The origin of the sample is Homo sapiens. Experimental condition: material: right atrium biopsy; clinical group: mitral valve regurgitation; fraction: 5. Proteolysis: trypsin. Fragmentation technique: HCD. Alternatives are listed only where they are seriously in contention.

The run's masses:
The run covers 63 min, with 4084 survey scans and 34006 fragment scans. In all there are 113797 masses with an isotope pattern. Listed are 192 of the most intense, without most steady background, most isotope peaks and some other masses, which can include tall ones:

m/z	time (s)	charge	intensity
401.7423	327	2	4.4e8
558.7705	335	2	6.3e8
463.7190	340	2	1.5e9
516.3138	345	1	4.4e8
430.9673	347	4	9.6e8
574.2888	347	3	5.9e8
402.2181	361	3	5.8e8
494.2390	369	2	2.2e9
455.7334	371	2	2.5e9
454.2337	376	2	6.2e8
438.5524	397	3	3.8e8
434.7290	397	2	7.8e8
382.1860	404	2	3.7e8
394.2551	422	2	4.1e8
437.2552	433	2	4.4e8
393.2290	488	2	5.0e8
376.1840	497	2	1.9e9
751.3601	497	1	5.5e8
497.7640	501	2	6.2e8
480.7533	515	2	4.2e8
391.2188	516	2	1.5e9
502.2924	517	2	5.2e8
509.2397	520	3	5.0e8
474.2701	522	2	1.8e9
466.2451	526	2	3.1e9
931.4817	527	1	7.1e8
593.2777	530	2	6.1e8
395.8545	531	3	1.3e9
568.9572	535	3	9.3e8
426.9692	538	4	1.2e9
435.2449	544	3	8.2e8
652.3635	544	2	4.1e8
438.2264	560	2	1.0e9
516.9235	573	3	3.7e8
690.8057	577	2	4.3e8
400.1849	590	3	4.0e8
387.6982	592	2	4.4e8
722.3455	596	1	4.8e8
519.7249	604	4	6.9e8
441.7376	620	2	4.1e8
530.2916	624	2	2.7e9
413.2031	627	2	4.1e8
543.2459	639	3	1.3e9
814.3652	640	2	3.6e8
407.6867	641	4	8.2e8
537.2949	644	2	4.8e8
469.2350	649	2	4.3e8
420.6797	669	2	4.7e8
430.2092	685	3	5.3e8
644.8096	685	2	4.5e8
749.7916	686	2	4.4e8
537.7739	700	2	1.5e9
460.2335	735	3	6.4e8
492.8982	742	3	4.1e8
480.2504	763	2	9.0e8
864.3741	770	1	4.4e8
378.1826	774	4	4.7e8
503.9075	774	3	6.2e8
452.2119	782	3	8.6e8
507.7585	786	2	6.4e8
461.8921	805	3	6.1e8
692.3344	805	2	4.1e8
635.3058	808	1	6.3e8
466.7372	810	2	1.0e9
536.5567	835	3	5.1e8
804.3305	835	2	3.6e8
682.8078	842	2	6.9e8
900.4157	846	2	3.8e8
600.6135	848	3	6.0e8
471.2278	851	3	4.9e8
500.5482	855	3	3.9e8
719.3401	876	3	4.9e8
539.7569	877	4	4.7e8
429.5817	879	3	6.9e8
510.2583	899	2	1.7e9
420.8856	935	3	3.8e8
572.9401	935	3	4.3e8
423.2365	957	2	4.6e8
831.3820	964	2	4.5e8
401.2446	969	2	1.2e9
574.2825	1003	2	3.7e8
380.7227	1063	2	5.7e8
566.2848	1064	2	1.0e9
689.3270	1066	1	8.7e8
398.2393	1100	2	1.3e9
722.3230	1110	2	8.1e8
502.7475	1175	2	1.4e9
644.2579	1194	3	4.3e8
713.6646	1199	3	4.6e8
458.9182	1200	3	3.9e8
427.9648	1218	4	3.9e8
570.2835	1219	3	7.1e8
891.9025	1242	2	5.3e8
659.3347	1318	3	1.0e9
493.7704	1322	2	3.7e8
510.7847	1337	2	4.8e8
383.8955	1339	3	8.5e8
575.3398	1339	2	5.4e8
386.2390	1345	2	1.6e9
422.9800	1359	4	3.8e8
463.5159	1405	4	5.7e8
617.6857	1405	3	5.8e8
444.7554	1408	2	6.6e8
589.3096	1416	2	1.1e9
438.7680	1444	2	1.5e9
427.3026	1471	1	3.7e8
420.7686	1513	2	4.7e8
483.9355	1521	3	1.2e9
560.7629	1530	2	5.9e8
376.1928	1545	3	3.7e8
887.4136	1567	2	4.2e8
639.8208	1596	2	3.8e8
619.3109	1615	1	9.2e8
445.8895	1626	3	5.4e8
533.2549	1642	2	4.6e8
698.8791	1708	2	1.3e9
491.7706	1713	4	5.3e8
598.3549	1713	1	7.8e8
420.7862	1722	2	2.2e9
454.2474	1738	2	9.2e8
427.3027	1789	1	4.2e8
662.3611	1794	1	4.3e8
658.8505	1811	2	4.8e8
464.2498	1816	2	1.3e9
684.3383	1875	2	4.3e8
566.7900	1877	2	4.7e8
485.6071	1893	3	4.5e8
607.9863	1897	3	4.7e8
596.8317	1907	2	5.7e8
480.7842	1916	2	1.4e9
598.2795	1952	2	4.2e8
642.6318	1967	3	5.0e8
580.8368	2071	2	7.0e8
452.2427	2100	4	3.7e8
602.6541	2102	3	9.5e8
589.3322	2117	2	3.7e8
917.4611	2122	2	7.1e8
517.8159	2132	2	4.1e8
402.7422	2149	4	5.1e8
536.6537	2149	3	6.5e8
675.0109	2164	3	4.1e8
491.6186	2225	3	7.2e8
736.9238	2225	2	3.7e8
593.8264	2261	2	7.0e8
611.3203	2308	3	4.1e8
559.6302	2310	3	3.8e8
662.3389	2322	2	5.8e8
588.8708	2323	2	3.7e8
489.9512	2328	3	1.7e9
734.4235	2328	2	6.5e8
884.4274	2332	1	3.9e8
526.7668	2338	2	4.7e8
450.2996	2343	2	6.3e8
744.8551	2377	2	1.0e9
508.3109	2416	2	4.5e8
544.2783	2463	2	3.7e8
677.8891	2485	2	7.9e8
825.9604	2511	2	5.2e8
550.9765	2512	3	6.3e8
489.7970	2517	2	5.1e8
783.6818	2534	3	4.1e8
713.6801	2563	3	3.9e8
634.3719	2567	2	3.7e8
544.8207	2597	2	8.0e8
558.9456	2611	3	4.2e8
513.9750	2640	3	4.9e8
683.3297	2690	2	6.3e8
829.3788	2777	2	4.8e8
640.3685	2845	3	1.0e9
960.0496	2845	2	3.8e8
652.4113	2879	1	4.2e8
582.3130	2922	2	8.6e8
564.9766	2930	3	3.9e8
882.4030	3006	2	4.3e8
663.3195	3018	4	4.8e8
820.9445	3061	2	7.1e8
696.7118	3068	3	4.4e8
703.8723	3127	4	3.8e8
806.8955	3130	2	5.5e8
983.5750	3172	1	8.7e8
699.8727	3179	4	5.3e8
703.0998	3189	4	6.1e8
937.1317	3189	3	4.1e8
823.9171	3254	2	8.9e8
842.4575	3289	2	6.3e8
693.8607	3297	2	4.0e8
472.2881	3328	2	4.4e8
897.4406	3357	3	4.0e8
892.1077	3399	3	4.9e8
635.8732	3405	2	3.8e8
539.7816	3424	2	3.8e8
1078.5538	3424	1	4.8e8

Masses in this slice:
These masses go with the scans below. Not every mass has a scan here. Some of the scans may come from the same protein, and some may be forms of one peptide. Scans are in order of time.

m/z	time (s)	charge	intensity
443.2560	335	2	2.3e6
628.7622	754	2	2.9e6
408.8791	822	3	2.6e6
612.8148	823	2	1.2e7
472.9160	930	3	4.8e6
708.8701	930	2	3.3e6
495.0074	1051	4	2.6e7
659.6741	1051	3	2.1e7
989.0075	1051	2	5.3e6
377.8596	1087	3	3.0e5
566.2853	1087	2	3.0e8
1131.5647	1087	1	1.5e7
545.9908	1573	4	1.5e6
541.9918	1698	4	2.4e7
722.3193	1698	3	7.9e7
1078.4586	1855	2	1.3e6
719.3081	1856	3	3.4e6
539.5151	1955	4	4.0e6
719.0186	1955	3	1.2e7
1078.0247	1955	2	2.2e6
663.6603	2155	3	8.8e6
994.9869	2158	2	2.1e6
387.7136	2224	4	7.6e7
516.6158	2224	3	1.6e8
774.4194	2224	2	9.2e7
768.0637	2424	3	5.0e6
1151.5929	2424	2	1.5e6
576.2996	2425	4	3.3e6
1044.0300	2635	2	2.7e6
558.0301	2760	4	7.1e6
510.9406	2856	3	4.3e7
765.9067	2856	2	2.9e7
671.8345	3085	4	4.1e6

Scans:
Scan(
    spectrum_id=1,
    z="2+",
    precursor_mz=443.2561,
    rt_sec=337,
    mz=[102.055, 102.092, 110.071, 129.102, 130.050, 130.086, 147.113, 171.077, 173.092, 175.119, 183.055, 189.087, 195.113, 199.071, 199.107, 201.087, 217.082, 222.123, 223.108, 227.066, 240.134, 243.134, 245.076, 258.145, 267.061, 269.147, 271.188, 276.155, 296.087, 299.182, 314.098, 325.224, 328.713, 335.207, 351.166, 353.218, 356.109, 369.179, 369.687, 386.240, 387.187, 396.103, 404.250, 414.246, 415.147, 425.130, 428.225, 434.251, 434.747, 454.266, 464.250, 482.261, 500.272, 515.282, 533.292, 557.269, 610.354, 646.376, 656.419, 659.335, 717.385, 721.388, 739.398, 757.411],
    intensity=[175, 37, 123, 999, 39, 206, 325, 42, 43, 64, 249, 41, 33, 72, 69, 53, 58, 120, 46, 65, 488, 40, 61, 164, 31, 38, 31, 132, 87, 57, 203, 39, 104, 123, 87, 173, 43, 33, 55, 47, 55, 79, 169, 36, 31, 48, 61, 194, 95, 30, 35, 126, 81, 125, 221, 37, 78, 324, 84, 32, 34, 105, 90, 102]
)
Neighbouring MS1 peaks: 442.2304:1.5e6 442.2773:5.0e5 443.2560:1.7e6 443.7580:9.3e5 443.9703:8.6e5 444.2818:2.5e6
Peaks accounted for: 147.113 (y1); 276.155 (y2); 404.250 (y3); 533.292 (y4); 646.376 (y5); 240.134 (b2); 353.218 (b3); 482.261 (b4); 610.354 (b5); 739.398 (b6); 129.102 (y1-H2O); 130.086 (y1-NH3); 258.145 (y2-H2O); 386.240 (y3-H2O); 515.282 (y4-H2O); 222.123 (b2-H2O); 223.108 (b2-NH3); 335.207 (b3-H2O); 464.250 (b4-H2O); 721.388 (b6-H2O); 325.224 (a3); 454.266 (a4); 434.251 (precursor-H2O^2); 243.134 (int. LE); 369.179 (int. EKE-H2O); 387.187 (int. EKE); 500.272 (int. LEKE); 102.055 (immonium E)
Call: [Gln->pyro-Glu]-QKLEKEK, very strong
Source protein: Myosin-6 (MYH6, P13533) (or a close relative)

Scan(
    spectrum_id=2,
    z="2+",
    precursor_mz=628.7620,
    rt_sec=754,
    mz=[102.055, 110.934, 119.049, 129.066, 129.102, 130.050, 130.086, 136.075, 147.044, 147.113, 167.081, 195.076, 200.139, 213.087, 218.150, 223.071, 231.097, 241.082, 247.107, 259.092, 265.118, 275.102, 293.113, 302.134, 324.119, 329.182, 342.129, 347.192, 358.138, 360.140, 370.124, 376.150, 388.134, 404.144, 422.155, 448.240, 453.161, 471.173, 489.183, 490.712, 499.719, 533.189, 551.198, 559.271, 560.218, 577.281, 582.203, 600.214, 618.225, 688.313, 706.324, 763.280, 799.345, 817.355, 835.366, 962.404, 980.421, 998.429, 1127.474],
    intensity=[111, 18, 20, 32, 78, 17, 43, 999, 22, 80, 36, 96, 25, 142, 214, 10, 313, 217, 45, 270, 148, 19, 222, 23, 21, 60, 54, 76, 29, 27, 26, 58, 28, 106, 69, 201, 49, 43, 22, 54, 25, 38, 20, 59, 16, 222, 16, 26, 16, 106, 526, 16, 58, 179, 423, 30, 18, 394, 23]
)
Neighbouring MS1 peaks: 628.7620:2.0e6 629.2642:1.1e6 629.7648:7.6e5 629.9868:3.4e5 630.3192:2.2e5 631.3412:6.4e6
Peaks accounted for: 147.113 (y1); 218.150 (y2); 347.192 (y3); 448.240 (y4); 577.281 (y5); 706.324 (y6); 835.366 (y7); 998.429 (y8); 499.719 (y8^2); 1127.474 (y9); 259.092 (b2); 422.155 (b3); 551.198 (b4); 129.102 (y1-H2O); 130.086 (y1-NH3); 200.139 (y2-H2O); 329.182 (y3-H2O); 559.271 (y5-H2O); 688.313 (y6-H2O); 817.355 (y7-H2O); 980.421 (y8-H2O); 490.712 (y8-H2O^2); 241.082 (b2-H2O); 404.144 (b3-H2O); 533.189 (b4-H2O); 102.055 (a1); 231.097 (a2); 265.118 (int. Q[Deamidated]Y-CO); 293.113 (int. Q[Deamidated]Y); 302.134 (int. TEA); 342.129 (int. EET-H2O); 360.140 (int. EET); 370.124 (int. EEE-H2O); 388.134 (int. EEE); 489.183 (int. EEET); 136.075 (immonium Y)
Call: EQ[Deamidated]YEEETEAK, very strong
Source protein: Myosin-6 (MYH6, P13533) (or a close relative)

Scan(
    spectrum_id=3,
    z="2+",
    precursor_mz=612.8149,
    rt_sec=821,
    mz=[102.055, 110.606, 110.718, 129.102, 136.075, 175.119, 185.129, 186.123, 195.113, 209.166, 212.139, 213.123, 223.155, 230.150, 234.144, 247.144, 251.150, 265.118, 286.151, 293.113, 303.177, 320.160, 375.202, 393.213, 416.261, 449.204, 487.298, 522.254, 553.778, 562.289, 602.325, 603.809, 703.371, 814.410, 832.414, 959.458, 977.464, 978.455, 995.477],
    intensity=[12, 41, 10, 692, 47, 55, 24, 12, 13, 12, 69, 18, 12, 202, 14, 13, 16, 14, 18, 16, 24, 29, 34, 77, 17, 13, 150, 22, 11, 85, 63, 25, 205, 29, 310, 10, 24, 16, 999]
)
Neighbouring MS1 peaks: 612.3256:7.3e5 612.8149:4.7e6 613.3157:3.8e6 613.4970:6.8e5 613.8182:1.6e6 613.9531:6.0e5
Peaks accounted for: 175.119 (y1); 303.177 (y2); 416.261 (y3); 487.298 (y4); 602.325 (y5); 703.371 (y6); 832.414 (y7); 995.477 (y8); 562.289 (y9^2); 230.150 (b2); 393.213 (b3); 522.254 (b4); 286.151 (y2-NH3); 814.410 (y7-H2O); 977.464 (y8-H2O); 978.455 (y8-NH3); 553.778 (y9-NH3^2); 212.139 (b2-H2O); 213.123 (b2-NH3); 375.202 (b3-H2O); 603.809 (precursor-H2O^2); 185.129 (int. AI); 265.118 (int. YE-CO); 293.113 (int. YE); 102.055 (immonium E); 136.075 (immonium Y)
Call: TKYETDAIQR, very strong
Source protein: Myosin-6 (MYH6, P13533) (or a close relative)

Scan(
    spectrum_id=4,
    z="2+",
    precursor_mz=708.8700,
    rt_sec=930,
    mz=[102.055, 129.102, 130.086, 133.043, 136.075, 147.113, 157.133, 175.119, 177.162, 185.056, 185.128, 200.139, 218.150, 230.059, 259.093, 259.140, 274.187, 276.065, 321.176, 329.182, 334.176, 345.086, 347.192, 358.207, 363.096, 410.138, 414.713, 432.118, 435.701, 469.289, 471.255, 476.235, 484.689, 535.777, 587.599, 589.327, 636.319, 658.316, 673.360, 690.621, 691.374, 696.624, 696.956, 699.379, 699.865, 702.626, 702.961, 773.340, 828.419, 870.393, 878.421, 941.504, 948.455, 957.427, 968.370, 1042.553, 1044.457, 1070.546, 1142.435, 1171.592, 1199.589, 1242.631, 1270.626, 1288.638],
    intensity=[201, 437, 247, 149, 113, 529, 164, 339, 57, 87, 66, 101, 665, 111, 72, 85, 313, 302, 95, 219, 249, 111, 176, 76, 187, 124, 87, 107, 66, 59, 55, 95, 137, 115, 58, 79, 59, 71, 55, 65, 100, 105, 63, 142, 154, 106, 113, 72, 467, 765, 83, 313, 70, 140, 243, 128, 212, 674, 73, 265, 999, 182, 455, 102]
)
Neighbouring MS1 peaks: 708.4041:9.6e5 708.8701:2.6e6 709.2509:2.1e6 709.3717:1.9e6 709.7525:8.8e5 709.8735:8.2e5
Peaks accounted for: 147.113 (y1); 218.150 (y2); 347.192 (y3); 476.235 (y4); 948.455 (y8); 185.128 (b2); 469.289 (b4); 699.379 (b6); 828.419 (b7); 414.713 (b7^2); 941.504 (b8); 471.255 (b8^2); 1070.546 (b9); 535.777 (b9^2); 1199.589 (b10); 1270.626 (b11); 129.102 (y1-H2O); 130.086 (y1-NH3); 200.139 (y2-H2O); 329.182 (y3-H2O); 157.133 (a2); 1042.553 (a9); 1171.592 (a10); 1242.631 (a11); 699.865 (precursor-H2O^2); 259.093 (int. EE); 102.055 (immonium E)
Call: AIQRTEELEEAK, very strong
Source protein: Myosin-6 (MYH6, P13533) (or a close relative)

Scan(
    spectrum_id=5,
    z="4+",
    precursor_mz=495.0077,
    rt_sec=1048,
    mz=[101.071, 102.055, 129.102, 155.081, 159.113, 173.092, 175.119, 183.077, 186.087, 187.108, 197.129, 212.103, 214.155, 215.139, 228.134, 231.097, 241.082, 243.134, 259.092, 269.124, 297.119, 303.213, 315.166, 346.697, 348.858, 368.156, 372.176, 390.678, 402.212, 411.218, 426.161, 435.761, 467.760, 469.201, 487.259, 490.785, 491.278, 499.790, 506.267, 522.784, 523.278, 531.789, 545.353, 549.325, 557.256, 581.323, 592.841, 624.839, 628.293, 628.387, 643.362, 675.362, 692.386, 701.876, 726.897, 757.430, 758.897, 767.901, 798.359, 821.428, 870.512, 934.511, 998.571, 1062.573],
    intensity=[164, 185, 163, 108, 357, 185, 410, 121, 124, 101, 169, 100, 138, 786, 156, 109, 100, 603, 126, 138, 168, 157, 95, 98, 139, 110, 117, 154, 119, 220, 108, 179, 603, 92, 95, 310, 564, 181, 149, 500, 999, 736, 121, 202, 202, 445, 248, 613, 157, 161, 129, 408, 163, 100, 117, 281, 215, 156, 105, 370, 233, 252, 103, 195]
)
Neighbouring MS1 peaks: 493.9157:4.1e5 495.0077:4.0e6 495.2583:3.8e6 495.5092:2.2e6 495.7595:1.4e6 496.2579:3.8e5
Peaks accounted for: 175.119 (y1); 303.213 (y2); 545.353 (y4); 692.386 (y5); 346.697 (y5^2); 821.428 (y6); 411.218 (y6^2); 934.511 (y7); 467.760 (y7^2); 1062.573 (y8); 531.789 (y8^2); 581.323 (y9^2); 624.839 (y10^2); 675.362 (y11^2); 767.901 (y14^2); 243.134 (b2); 372.176 (b3); 557.256 (b6); 628.293 (b7); 628.387 (y5-CH4SO); 757.430 (y6-CH4SO); 402.212 (y6-H2O^2); 870.512 (y7-CH4SO); 435.761 (y7-CH4SO^2); 998.571 (y8-CH4SO); 499.790 (y8-CH4SO^2); 522.784 (y8-H2O^2); 523.278 (y8-NH3^2); 549.325 (y9-CH4SO^2); 592.841 (y10-CH4SO^2); 643.362 (y11-CH4SO^2); 701.876 (y12-H2O^2); 758.897 (y14-H2O^2); 798.359 (b9-H2O); 215.139 (a2); 155.081 (int. AT-H2O); 159.113 (int. SV-CO); 173.092 (int. AT); 186.087 (int. AGG); 187.108 (int. SV); 228.134 (int. VQ); 231.097 (int. EE-CO); 241.082 (int. EE-H2O); 259.092 (int. EE); 315.166 (int. SVQ); 101.071 (immonium Q); 102.055 (immonium E)
Call: LEEAGGATSVQIEM[Oxidation]NKKR, very strong
Source protein: Myosin-6 (MYH6, P13533) (or a close relative)

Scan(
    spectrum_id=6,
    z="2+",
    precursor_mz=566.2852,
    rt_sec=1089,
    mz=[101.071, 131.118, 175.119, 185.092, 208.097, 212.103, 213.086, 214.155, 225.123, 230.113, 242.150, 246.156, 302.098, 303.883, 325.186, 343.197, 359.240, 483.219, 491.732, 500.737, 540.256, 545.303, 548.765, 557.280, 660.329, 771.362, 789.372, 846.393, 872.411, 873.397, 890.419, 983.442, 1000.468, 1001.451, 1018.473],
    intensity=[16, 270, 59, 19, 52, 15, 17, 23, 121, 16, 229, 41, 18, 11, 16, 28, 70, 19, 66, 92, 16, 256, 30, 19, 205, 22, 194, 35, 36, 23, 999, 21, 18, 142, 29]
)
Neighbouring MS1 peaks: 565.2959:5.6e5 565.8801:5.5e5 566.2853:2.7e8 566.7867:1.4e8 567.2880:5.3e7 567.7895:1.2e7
Peaks accounted for: 175.119 (y1); 246.156 (y2); 359.240 (y3); 545.303 (y5); 660.329 (y6); 789.372 (y7); 890.419 (y8); 1018.473 (y9); 242.150 (b2); 343.197 (b3); 771.362 (y7-H2O); 872.411 (y8-H2O); 873.397 (y8-NH3); 1000.468 (y9-H2O); 1001.451 (y9-NH3); 500.737 (y9-H2O^2); 225.123 (b2-NH3); 325.186 (b3-H2O); 214.155 (a2); 557.280 (precursor-H2O^2); 212.103 (int. QT-H2O); 230.113 (int. QT); 302.098 (int. EN[Deamidated]G); 101.071 (immonium Q)
Call: LQTEN[Deamidated]GELAR, very strong
Source protein: Myosin-6 (MYH6, P13533)

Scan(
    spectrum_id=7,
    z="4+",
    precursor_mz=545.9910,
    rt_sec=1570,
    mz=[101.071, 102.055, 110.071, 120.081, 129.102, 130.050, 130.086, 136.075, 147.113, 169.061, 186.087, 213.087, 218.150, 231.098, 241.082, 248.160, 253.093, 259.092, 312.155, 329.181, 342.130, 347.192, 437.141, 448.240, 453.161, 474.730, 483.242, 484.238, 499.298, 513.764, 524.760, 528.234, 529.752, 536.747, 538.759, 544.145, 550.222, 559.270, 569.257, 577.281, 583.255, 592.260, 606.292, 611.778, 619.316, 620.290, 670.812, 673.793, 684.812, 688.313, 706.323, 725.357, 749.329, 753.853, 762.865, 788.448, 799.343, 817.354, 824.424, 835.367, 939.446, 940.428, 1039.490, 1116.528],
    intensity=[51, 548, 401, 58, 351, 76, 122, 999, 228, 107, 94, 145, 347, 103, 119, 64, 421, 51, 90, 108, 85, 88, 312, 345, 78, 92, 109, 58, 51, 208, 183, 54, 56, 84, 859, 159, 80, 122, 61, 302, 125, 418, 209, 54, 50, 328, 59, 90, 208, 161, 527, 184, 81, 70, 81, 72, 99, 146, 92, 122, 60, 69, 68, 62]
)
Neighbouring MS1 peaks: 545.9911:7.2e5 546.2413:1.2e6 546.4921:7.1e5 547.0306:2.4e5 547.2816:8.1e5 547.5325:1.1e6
Peaks accounted for: 147.113 (y1); 218.150 (y2); 347.192 (y3); 448.240 (y4); 577.281 (y5); 706.323 (y6); 835.367 (y7); 762.865 (y12^2); 544.145 (b4); 528.234 (b8^2); 592.260 (b9^2); 673.793 (b10^2); 129.102 (y1-H2O); 130.086 (y1-NH3); 329.181 (y3-H2O); 559.270 (y5-H2O); 688.313 (y6-H2O); 817.354 (y7-H2O); 753.853 (y12-H2O^2); 583.255 (b9-H2O^2); 213.087 (int. ET-H2O); 231.098 (int. ET); 241.082 (int. EE-H2O); 259.092 (int. EE); 101.071 (immonium Q); 102.055 (immonium E); 110.071 (immonium H); 136.075 (immonium Y)
Call: H[Oxidation]DC[Carbamidomethyl]DLLREQYEEETEAK, very weak
Source protein: Myosin-6 (MYH6, P13533) (or a close relative), if the peptide is right

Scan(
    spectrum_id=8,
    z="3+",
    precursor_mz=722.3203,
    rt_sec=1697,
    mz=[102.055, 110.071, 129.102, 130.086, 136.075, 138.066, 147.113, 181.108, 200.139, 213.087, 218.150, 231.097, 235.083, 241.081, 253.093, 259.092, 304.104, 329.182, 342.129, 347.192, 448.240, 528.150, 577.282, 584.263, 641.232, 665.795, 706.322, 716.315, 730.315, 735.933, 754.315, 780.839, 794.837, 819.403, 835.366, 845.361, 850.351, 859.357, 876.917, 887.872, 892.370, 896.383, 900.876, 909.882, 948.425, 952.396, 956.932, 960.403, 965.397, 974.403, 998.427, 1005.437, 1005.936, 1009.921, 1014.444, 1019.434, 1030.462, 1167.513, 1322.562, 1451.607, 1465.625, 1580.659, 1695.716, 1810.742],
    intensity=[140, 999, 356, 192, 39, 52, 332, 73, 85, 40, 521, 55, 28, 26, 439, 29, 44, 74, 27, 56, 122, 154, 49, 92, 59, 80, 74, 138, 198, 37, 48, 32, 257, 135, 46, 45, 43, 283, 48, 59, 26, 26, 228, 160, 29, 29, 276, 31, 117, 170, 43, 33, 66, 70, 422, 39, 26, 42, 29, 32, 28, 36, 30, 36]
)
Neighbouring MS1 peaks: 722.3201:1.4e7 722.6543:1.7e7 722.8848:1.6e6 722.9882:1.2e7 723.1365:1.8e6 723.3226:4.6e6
Relative to scan 2, this peptide measures about 908.43 Da heavier. The peaks in common include scan 2's y1, y2, y3, y4, y5, y6, y7 and y8. Moved by the same mass: scan 2's b2 to 1167.513 (b9 here).
Peaks accounted for: 147.113 (y1); 218.150 (y2); 347.192 (y3); 448.240 (y4); 577.282 (y5); 706.322 (y6); 835.366 (y7); 998.427 (y8); 819.403 (y13^2); 876.917 (y14^2); 956.932 (y15^2); 1014.444 (y16^2); 253.093 (b2); 528.150 (b4); 641.232 (b5); 754.315 (b6); 1167.513 (b9); 584.263 (b9^2); 665.795 (b10^2); 730.315 (b11^2); 794.837 (b12^2); 859.357 (b13^2); 909.882 (b14^2); 974.403 (b15^2); 1009.921 (b16^2); 129.102 (y1-H2O); 130.086 (y1-NH3); 200.139 (y2-H2O); 329.182 (y3-H2O); 948.425 (y15-NH3^2); 1005.437 (y16-H2O^2); 1005.936 (y16-NH3^2); 235.083 (b2-H2O); 850.351 (b13-H2O^2); 900.876 (b14-H2O^2); 965.397 (b15-H2O^2); 716.315 (precursor-H2O^3); 213.087 (int. ET-H2O); 231.097 (int. ET); 241.081 (int. EE-H2O); 259.092 (int. EE); 102.055 (immonium E); 110.071 (immonium H); 136.075 (immonium Y)
Call: HDC[Carbamidomethyl]DLLREQYEEETEAK, very strong
Source protein: Myosin-6 (MYH6, P13533) (or a close relative)

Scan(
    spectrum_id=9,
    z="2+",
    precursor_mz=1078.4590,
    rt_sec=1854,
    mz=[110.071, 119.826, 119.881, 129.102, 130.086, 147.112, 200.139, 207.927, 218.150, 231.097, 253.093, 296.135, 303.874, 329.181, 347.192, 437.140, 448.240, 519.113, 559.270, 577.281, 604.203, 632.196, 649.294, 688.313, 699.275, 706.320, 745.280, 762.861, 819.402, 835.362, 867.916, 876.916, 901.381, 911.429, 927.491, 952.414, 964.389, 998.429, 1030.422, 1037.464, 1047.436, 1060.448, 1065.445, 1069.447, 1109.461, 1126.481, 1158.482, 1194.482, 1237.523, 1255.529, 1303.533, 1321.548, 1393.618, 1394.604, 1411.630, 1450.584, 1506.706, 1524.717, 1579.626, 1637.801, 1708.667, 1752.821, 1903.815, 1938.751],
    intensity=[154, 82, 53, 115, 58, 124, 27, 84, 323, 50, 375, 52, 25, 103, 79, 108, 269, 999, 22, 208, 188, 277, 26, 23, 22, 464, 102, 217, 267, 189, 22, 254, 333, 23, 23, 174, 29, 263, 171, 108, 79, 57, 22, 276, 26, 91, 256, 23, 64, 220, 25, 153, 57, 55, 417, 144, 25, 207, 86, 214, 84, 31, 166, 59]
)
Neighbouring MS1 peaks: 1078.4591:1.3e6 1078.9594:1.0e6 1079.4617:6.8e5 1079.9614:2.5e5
Relative to scan 8, the neutral mass is about 9.04 Da lighter. Recurring here: that scan's y3, y4, y5, y6, y7, y8, y13^2 and y14^2. Shifted by that mass, divided by the ion's charge: scan 8's b4 to 519.113, b5 to 632.196, b6 to 745.280, b9 to 1158.482, y15^2 to 952.414.
Peaks accounted for: 147.112 (y1); 218.150 (y2); 347.192 (y3); 448.240 (y4); 577.281 (y5); 706.320 (y6); 835.362 (y7); 998.429 (y8); 1126.481 (y9); 1255.529 (y10); 1411.630 (y11); 1524.717 (y12); 762.861 (y12^2); 1637.801 (y13); 819.402 (y13^2); 1752.821 (y14); 876.916 (y14^2); 1903.815 (y15); 952.414 (y15^2); 253.093 (b2); 519.113 (b4); 632.196 (b5); 745.280 (b6); 901.381 (b7); 1030.422 (b8); 1158.482 (b9); 1321.548 (b10); 1450.584 (b11); 1579.626 (b12); 1708.667 (b13); 1938.751 (b15); 129.102 (y1-H2O); 130.086 (y1-NH3); 200.139 (y2-H2O); 329.181 (y3-H2O); 559.270 (y5-H2O); 688.313 (y6-H2O); 1109.461 (y9-NH3); 1237.523 (y10-H2O); 1393.618 (y11-H2O); 1394.604 (y11-NH3); 1506.706 (y12-H2O); 867.916 (y14-H2O^2); 1303.533 (b10-H2O); 604.203 (a5); 1069.447 (precursor-H2O^2); 231.097 (int. ET); 110.071 (immonium H)
Call: HDC[Trioxidation]DLLREQYEEETEAK, strong
Source protein: Myosin-6 (MYH6, P13533) (or a close relative)

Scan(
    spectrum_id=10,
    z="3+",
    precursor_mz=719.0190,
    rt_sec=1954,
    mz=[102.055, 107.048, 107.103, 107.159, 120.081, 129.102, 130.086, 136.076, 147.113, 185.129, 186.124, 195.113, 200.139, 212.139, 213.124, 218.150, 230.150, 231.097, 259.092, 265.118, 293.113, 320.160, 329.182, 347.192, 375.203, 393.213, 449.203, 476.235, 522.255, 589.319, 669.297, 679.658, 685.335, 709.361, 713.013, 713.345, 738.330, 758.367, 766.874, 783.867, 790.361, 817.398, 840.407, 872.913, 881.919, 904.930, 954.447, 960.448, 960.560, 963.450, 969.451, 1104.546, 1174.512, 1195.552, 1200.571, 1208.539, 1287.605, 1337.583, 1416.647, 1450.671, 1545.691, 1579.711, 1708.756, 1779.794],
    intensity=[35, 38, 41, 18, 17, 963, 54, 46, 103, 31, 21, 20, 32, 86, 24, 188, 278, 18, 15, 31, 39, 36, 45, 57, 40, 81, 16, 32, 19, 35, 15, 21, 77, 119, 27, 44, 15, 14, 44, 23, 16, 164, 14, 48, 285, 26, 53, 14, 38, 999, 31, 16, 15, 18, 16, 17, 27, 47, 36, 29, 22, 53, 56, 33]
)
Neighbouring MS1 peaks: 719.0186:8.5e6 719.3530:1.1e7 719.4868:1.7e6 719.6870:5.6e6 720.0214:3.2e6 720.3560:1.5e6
Compared with scan 4, this peptide measures about 738.31 Da heavier. Recurring here: that scan's y1, y2, y3 and y4. Moved by the same mass, divided by the ion's charge: scan 4's b7^2 to 783.867 (b13^2 here), b8^2 to 840.407 (b14^2 here), b9^2 to 904.930 (b15^2 here).
Peaks accounted for: 147.113 (y1); 218.150 (y2); 347.192 (y3); 476.235 (y4); 589.319 (y5); 1104.546 (y9); 709.361 (y12^2); 766.874 (y13^2); 817.398 (y14^2); 881.919 (y15^2); 963.450 (y16^2); 685.335 (y17^3); 230.150 (b2); 393.213 (b3); 522.255 (b4); 738.330 (b6); 783.867 (b13^2); 840.407 (b14^2); 904.930 (b15^2); 969.451 (b16^2); 129.102 (y1-H2O); 130.086 (y1-NH3); 200.139 (y2-H2O); 329.182 (y3-H2O); 758.367 (y13-NH3^2); 872.913 (y15-H2O^2); 954.447 (y16-H2O^2); 212.139 (b2-H2O); 213.124 (b2-NH3); 375.203 (b3-H2O); 960.448 (b16-H2O^2); 713.013 (precursor-H2O^3); 713.345 (precursor-NH3^3); 185.129 (int. AI); 231.097 (int. ET); 259.092 (int. EE); 265.118 (int. YE-CO); 293.113 (int. YE); 102.055 (immonium E); 136.076 (immonium Y)
Call: TKYETDAIQ[Deamidated]RTEELEEAK, strong
Source protein: Myosin-6 (MYH6, P13533) (or a close relative)

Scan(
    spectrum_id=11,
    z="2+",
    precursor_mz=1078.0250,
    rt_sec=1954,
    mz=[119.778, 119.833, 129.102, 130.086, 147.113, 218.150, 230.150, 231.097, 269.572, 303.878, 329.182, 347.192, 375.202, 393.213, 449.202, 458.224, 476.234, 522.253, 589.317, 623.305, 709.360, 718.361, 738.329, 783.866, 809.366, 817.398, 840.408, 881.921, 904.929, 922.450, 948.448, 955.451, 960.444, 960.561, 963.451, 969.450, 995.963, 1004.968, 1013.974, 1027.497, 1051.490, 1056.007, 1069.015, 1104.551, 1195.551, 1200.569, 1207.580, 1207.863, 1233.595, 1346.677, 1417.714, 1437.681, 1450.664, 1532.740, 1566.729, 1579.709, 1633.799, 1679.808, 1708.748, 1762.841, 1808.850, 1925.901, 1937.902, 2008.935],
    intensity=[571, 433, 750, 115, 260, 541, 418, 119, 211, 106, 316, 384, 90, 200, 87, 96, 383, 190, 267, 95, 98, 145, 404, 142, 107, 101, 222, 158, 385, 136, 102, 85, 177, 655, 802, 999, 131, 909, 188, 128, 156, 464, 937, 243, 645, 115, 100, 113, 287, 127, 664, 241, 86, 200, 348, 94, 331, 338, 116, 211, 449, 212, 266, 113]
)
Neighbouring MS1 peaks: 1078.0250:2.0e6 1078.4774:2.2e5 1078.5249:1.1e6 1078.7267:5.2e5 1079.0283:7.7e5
The same neutral mass as scan 10, in a different charge state and at about the same time. The peaks in common include that scan's y3, y4, y5, y9, y12^2, y14^2, y15^2 and y16^2.
Peaks accounted for: 147.113 (y1); 218.150 (y2); 347.192 (y3); 476.234 (y4); 589.317 (y5); 718.361 (y6); 948.448 (y8); 1104.551 (y9); 1233.595 (y10); 1346.677 (y11); 1417.714 (y12); 709.360 (y12^2); 1532.740 (y13); 1633.799 (y14); 817.398 (y14^2); 1762.841 (y15); 881.921 (y15^2); 1925.901 (y16); 963.451 (y16^2); 1027.497 (y17^2); 230.150 (b2); 393.213 (b3); 522.253 (b4); 623.305 (b5); 738.329 (b6); 809.366 (b7); 922.450 (b8); 1051.490 (b9); 1437.681 (b12); 1566.729 (b13); 783.866 (b13^2); 1679.808 (b14); 840.408 (b14^2); 1808.850 (b15); 904.929 (b15^2); 1937.902 (b16); 969.450 (b16^2); 2008.935 (b17); 1004.968 (b17^2); 129.102 (y1-H2O); 130.086 (y1-NH3); 329.182 (y3-H2O); 458.224 (y4-H2O); 375.202 (b3-H2O); 960.444 (b16-H2O^2); 995.963 (b17-H2O^2); 1069.015 (precursor-H2O^2); 231.097 (int. ET)
Call: TKYETDAIQ[Deamidated]RTEELEEAK, very strong
Source protein: Myosin-6 (MYH6, P13533) (or a close relative)

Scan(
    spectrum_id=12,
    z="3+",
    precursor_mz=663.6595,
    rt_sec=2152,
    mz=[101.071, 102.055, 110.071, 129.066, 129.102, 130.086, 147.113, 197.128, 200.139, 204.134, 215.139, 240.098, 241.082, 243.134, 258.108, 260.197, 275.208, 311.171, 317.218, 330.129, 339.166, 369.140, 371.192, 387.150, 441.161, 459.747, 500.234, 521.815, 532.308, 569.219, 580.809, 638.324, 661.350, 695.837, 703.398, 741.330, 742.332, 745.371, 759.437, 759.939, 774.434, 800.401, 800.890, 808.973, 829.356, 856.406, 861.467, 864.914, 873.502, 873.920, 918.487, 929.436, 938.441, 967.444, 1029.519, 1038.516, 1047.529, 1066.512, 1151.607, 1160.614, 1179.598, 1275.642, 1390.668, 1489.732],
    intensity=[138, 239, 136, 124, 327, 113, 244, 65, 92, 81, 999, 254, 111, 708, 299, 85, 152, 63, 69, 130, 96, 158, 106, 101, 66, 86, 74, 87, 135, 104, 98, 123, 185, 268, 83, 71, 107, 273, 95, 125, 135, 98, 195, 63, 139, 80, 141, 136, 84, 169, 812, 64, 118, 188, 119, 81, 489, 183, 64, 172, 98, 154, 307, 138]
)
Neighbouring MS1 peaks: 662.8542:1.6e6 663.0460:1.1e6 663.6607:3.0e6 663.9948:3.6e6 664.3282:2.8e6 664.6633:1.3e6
Peaks accounted for: 147.113 (y1); 275.208 (y2); 532.308 (y4); 661.350 (y5); 774.434 (y6); 861.467 (y7); 918.487 (y8); 459.747 (y8^2); 1047.529 (y9); 1160.614 (y10); 580.809 (y10^2); 1275.642 (y11); 638.324 (y11^2); 1390.668 (y12); 695.837 (y12^2); 1489.732 (y13); 745.371 (y13^2); 873.920 (y15^2); 938.441 (y16^2); 243.134 (b2); 371.192 (b3); 500.234 (b4); 829.356 (b7); 129.102 (y1-H2O); 130.086 (y1-NH3); 1029.519 (y9-H2O); 800.890 (y14-H2O^2); 864.914 (y15-H2O^2); 929.436 (y16-H2O^2); 215.139 (a2); 240.098 (int. EQ-H2O); 258.108 (int. EQ); 330.129 (int. VDD); 369.140 (int. EQQ[Deamidated]-H2O); 387.150 (int. EQQ[Deamidated]); 101.071 (immonium Q); 102.055 (immonium E)
Call: LEQQ[Deamidated]VDDLEGSLEQEKK, strong; or LEQ[Deamidated]QVDDLEGSLEQEKK, very weak
Source protein: Myosin-6 (MYH6, P13533) (or a close relative)

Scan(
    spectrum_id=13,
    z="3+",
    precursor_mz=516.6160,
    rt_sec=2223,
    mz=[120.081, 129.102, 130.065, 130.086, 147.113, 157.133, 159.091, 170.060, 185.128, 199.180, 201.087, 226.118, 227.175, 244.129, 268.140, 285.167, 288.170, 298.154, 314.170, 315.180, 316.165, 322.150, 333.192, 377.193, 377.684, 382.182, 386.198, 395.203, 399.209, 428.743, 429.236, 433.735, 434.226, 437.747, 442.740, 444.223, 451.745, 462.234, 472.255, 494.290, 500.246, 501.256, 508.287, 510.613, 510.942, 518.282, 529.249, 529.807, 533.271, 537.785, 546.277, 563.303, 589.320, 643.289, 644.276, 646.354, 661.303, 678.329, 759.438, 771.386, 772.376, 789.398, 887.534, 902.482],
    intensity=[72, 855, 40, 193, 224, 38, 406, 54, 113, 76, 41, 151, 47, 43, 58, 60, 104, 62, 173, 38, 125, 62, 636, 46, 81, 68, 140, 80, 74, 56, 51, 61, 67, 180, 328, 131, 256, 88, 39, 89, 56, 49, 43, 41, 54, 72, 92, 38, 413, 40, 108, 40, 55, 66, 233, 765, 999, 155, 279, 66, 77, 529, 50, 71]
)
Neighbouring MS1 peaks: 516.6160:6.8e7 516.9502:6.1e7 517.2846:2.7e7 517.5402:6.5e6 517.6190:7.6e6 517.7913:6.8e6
Peaks accounted for: 147.113 (y1); 333.192 (y2); 462.234 (y3); 533.271 (y4); 646.354 (y5); 759.438 (y6); 887.534 (y7); 285.167 (b2); 399.209 (b3); 546.277 (b4); 661.303 (b5); 789.398 (b6); 395.203 (b6^2); 902.482 (b7); 451.745 (b7^2); 508.287 (b8^2); 129.102 (y1-H2O); 130.086 (y1-NH3); 315.180 (y2-H2O); 316.165 (y2-NH3); 444.223 (y3-H2O); 268.140 (b2-NH3); 382.182 (b3-NH3); 529.249 (b4-NH3); 643.289 (b5-H2O); 644.276 (b5-NH3); 322.150 (b5-H2O^2); 771.386 (b6-H2O); 772.376 (b6-NH3); 386.198 (b6-H2O^2); 442.740 (b7-H2O^2); 518.282 (a4); 510.613 (precursor-H2O^3); 510.942 (precursor-NH3^3); 157.133 (int. LA-CO); 185.128 (int. LA); 199.180 (int. IL-CO); 201.087 (int. AE); 227.175 (int. IL); 244.129 (int. DK); 314.170 (int. LAE); 500.246 (int. LAEW); 120.081 (immonium F); 159.091 (immonium W)
Call: QRNFDKILAEWK, very strong
Source protein: Myosin-6 (MYH6, P13533) (or a close relative)

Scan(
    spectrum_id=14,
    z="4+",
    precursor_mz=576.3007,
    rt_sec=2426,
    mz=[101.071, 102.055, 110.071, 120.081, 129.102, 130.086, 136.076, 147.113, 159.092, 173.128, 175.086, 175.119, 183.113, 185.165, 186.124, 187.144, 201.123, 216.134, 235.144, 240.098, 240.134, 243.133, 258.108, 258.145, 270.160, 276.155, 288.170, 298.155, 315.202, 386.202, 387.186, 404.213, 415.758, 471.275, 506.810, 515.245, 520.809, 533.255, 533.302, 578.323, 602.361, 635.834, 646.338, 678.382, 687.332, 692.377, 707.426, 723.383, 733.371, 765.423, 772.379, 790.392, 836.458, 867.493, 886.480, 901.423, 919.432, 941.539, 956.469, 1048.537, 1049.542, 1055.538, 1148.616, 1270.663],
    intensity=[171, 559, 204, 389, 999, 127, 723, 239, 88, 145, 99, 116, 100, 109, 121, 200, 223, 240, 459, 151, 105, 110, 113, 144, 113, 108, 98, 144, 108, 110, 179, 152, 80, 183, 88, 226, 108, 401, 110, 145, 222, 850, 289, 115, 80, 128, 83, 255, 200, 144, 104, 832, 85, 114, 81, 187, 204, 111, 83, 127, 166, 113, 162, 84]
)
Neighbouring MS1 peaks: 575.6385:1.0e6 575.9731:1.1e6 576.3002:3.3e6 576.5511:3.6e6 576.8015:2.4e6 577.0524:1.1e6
Peaks accounted for: 147.113 (y1); 276.155 (y2); 404.213 (y3); 533.255 (y4); 646.338 (y5); 733.371 (y6); 790.392 (y7); 919.432 (y8); 216.134 (b2); 315.202 (b3); 941.539 (b8); 471.275 (b8^2); 520.809 (b9^2); 578.323 (b10^2); 1270.663 (b11); 635.834 (b11^2); 692.377 (b12^2); 129.102 (y1-H2O); 130.086 (y1-NH3); 258.145 (y2-H2O); 386.202 (y3-H2O); 387.186 (y3-NH3); 515.245 (y4-H2O); 772.379 (y7-H2O); 901.423 (y8-H2O); 173.128 (int. SL-CO); 183.113 (int. SL-H2O); 201.123 (int. SL); 240.098 (int. EQ-H2O); 243.133 (int. LE); 258.108 (int. EQ); 101.071 (immonium Q); 102.055 (immonium E)
Call: SKVKLEQQVDDLEGSLEQEK, very strong
Source protein: Myosin-6 (MYH6, P13533)

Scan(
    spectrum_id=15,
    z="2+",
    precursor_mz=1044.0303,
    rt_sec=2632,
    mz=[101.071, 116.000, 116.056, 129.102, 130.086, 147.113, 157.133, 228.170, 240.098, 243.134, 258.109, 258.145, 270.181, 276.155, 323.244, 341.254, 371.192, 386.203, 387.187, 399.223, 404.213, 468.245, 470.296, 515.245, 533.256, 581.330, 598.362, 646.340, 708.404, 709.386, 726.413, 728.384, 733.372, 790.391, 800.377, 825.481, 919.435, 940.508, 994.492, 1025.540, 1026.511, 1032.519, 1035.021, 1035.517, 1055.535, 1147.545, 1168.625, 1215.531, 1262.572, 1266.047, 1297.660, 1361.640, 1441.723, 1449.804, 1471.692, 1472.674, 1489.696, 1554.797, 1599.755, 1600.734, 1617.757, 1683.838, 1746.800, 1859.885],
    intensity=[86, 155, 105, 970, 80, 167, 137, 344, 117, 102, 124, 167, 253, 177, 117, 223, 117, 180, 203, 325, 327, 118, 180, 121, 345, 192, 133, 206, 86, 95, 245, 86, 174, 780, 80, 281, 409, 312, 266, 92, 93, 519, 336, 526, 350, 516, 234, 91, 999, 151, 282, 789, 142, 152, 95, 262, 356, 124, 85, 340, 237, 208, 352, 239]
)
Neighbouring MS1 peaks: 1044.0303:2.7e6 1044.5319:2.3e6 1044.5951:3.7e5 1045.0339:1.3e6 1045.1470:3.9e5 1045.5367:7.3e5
Relative to scan 14, this peptide measures about 215.13 Da lighter. Shared peaks include that scan's y1, y2, y3, y4, y5, y6, y7 and y8. Moved by the same mass: that scan's b8 to 726.413 (b6 here), b11 to 1055.535 (b9 here).
Peaks accounted for: 147.113 (y1); 276.155 (y2); 404.213 (y3); 533.256 (y4); 646.340 (y5); 733.372 (y6); 790.391 (y7); 919.435 (y8); 1032.519 (y9); 1147.545 (y10); 1262.572 (y11); 1361.640 (y12); 1489.696 (y13); 1617.757 (y14); 1746.800 (y15); 1859.885 (y16); 994.492 (y17^2); 228.170 (b2); 341.254 (b3); 470.296 (b4); 726.413 (b6); 825.481 (b7); 940.508 (b8); 1055.535 (b9); 1168.625 (b10); 1297.660 (b11); 1441.723 (b13); 1554.797 (b14); 1683.838 (b15); 129.102 (y1-H2O); 130.086 (y1-NH3); 258.145 (y2-H2O); 386.203 (y3-H2O); 387.187 (y3-NH3); 515.245 (y4-H2O); 1471.692 (y13-H2O); 1472.674 (y13-NH3); 1599.755 (y14-H2O); 1600.734 (y14-NH3); 800.377 (y14-H2O^2); 323.244 (b3-H2O); 581.330 (b5-NH3); 708.404 (b6-H2O); 709.386 (b6-NH3); 1035.021 (precursor-H2O^2); 1035.517 (precursor-NH3^2); 240.098 (int. EQ-H2O); 243.134 (int. LE); 258.109 (int. EQ); 371.192 (int. LEQ); 101.071 (immonium Q)
Call: VKLEQQVDDLEGSLEQEK, very strong
Source protein: Myosin-6 (MYH6, P13533) (or a close relative)

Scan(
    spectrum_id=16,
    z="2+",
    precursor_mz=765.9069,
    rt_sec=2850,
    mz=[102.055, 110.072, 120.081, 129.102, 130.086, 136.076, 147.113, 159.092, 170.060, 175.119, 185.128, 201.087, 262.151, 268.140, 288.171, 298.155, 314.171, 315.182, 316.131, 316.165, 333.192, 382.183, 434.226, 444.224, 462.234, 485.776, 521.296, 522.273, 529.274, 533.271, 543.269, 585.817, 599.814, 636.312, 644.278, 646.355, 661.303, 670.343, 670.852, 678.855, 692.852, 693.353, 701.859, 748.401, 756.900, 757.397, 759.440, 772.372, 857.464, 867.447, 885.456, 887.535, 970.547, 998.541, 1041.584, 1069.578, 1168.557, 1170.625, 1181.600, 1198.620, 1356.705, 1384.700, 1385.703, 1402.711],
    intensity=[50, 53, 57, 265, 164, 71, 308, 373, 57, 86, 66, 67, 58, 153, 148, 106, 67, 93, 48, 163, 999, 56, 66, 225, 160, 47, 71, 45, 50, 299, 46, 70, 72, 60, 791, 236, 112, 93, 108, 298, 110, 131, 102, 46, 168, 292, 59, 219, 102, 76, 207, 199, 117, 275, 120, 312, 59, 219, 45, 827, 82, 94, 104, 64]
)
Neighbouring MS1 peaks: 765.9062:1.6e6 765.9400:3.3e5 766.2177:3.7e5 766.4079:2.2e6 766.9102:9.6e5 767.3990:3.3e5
Compared with scan 13, the neutral mass is about 17.03 Da lighter. Recurring here: scan 13's y1, y2, y3, y4, y5, y6 and y7. Shifted by that mass: that scan's b2 to 268.140, b3 to 382.183, b5 to 644.278, b6 to 772.372, b7 to 885.456.
Peaks accounted for: 147.113 (y1); 333.192 (y2); 462.234 (y3); 533.271 (y4); 646.355 (y5); 759.440 (y6); 887.535 (y7); 268.140 (b2); 382.183 (b3); 644.278 (b5); 772.372 (b6); 885.456 (b7); 998.541 (b8); 1069.578 (b9); 1198.620 (b10); 599.814 (b10^2); 1384.700 (b11); 692.852 (b11^2); 129.102 (y1-H2O); 130.086 (y1-NH3); 315.182 (y2-H2O); 316.165 (y2-NH3); 444.224 (y3-H2O); 867.447 (b7-H2O); 434.226 (b7-H2O^2); 1181.600 (b10-NH3); 857.464 (a7); 970.547 (a8); 1041.584 (a9); 1170.625 (a10); 1356.705 (a11); 756.900 (precursor-H2O^2); 757.397 (precursor-NH3^2); 185.128 (int. LA); 201.087 (int. AE); 314.171 (int. LAE); 316.131 (int. EW); 102.055 (immonium E); 120.081 (immonium F); 159.092 (immonium W); 693.353 (b11^2 M+1); 1385.703 (b11 M+1)
Call: [Gln->pyro-Glu]-QRNFDKILAEWK, very strong
Source protein: Myosin-6 (MYH6, P13533) (or a close relative)

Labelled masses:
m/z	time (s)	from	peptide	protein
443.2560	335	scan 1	[Gln->pyro-Glu]-QKLEKEK	MYH6 (or a close relative)
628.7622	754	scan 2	EQ[Deamidated]YEEETEAK	MYH6 (or a close relative)
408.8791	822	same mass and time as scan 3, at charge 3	TKYETDAIQR	MYH6 (or a close relative)
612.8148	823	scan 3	TKYETDAIQR	MYH6 (or a close relative)
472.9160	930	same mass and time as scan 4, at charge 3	AIQRTEELEEAK	MYH6 (or a close relative)
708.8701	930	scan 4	AIQRTEELEEAK	MYH6 (or a close relative)
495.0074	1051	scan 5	LEEAGGATSVQIEM[Oxidation]NKKR	MYH6 (or a close relative)
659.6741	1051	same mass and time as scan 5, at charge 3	LEEAGGATSVQIEM[Oxidation]NKKR	MYH6 (or a close relative)
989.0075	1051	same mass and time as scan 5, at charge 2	LEEAGGATSVQIEM[Oxidation]NKKR	MYH6 (or a close relative)
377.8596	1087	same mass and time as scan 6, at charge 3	LQTEN[Deamidated]GELAR	MYH6
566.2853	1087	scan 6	LQTEN[Deamidated]GELAR	MYH6
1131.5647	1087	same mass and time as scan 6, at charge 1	LQTEN[Deamidated]GELAR	MYH6
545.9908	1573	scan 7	H[Oxidation]DC[Carbamidomethyl]DLLREQYEEETEAK (only a guess)	MYH6 (or a close relative), if the peptide is right
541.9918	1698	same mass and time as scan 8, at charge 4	HDC[Carbamidomethyl]DLLREQYEEETEAK	MYH6 (or a close relative)
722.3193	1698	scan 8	HDC[Carbamidomethyl]DLLREQYEEETEAK	MYH6 (or a close relative)
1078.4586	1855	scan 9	HDC[Trioxidation]DLLREQYEEETEAK	MYH6 (or a close relative)
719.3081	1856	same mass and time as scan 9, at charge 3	HDC[Trioxidation]DLLREQYEEETEAK	MYH6 (or a close relative)
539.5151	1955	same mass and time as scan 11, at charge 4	TKYETDAIQ[Deamidated]RTEELEEAK	MYH6 (or a close relative)
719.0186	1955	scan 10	TKYETDAIQ[Deamidated]RTEELEEAK	MYH6 (or a close relative)
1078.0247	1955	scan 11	TKYETDAIQ[Deamidated]RTEELEEAK	MYH6 (or a close relative)
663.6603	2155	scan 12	LEQQ[Deamidated]VDDLEGSLEQEKK (site uncertain)	MYH6 (or a close relative)
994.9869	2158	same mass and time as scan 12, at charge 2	LEQQ[Deamidated]VDDLEGSLEQEKK (site uncertain)	MYH6 (or a close relative)
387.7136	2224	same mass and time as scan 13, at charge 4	QRNFDKILAEWK	MYH6 (or a close relative)
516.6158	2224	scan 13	QRNFDKILAEWK	MYH6 (or a close relative)
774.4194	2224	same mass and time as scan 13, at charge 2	QRNFDKILAEWK	MYH6 (or a close relative)
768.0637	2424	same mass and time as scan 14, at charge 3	SKVKLEQQVDDLEGSLEQEK	MYH6
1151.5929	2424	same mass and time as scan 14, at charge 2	SKVKLEQQVDDLEGSLEQEK	MYH6
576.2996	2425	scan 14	SKVKLEQQVDDLEGSLEQEK	MYH6
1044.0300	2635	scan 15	VKLEQQVDDLEGSLEQEK	MYH6 (or a close relative)
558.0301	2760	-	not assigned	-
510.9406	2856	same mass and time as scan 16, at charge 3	[Gln->pyro-Glu]-QRNFDKILAEWK	MYH6 (or a close relative)
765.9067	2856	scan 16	[Gln->pyro-Glu]-QRNFDKILAEWK	MYH6 (or a close relative)
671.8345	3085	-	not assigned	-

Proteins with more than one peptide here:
- Scans 1, 2, 3, 4, 5, 6, 8, 9, 10, 11, 12, 13, 14, 15 and 16: 12 peptides of Myosin-6 (MYH6, P13533). These scans cover residues 1025-1045, 1152-1169, 1217-1223, 1282-1291, 1340-1356, 1375-1392 and 1448-1459 of its 1939 residues. 10 of the peptides could also come from a close relative. Scan 7 may belong here too.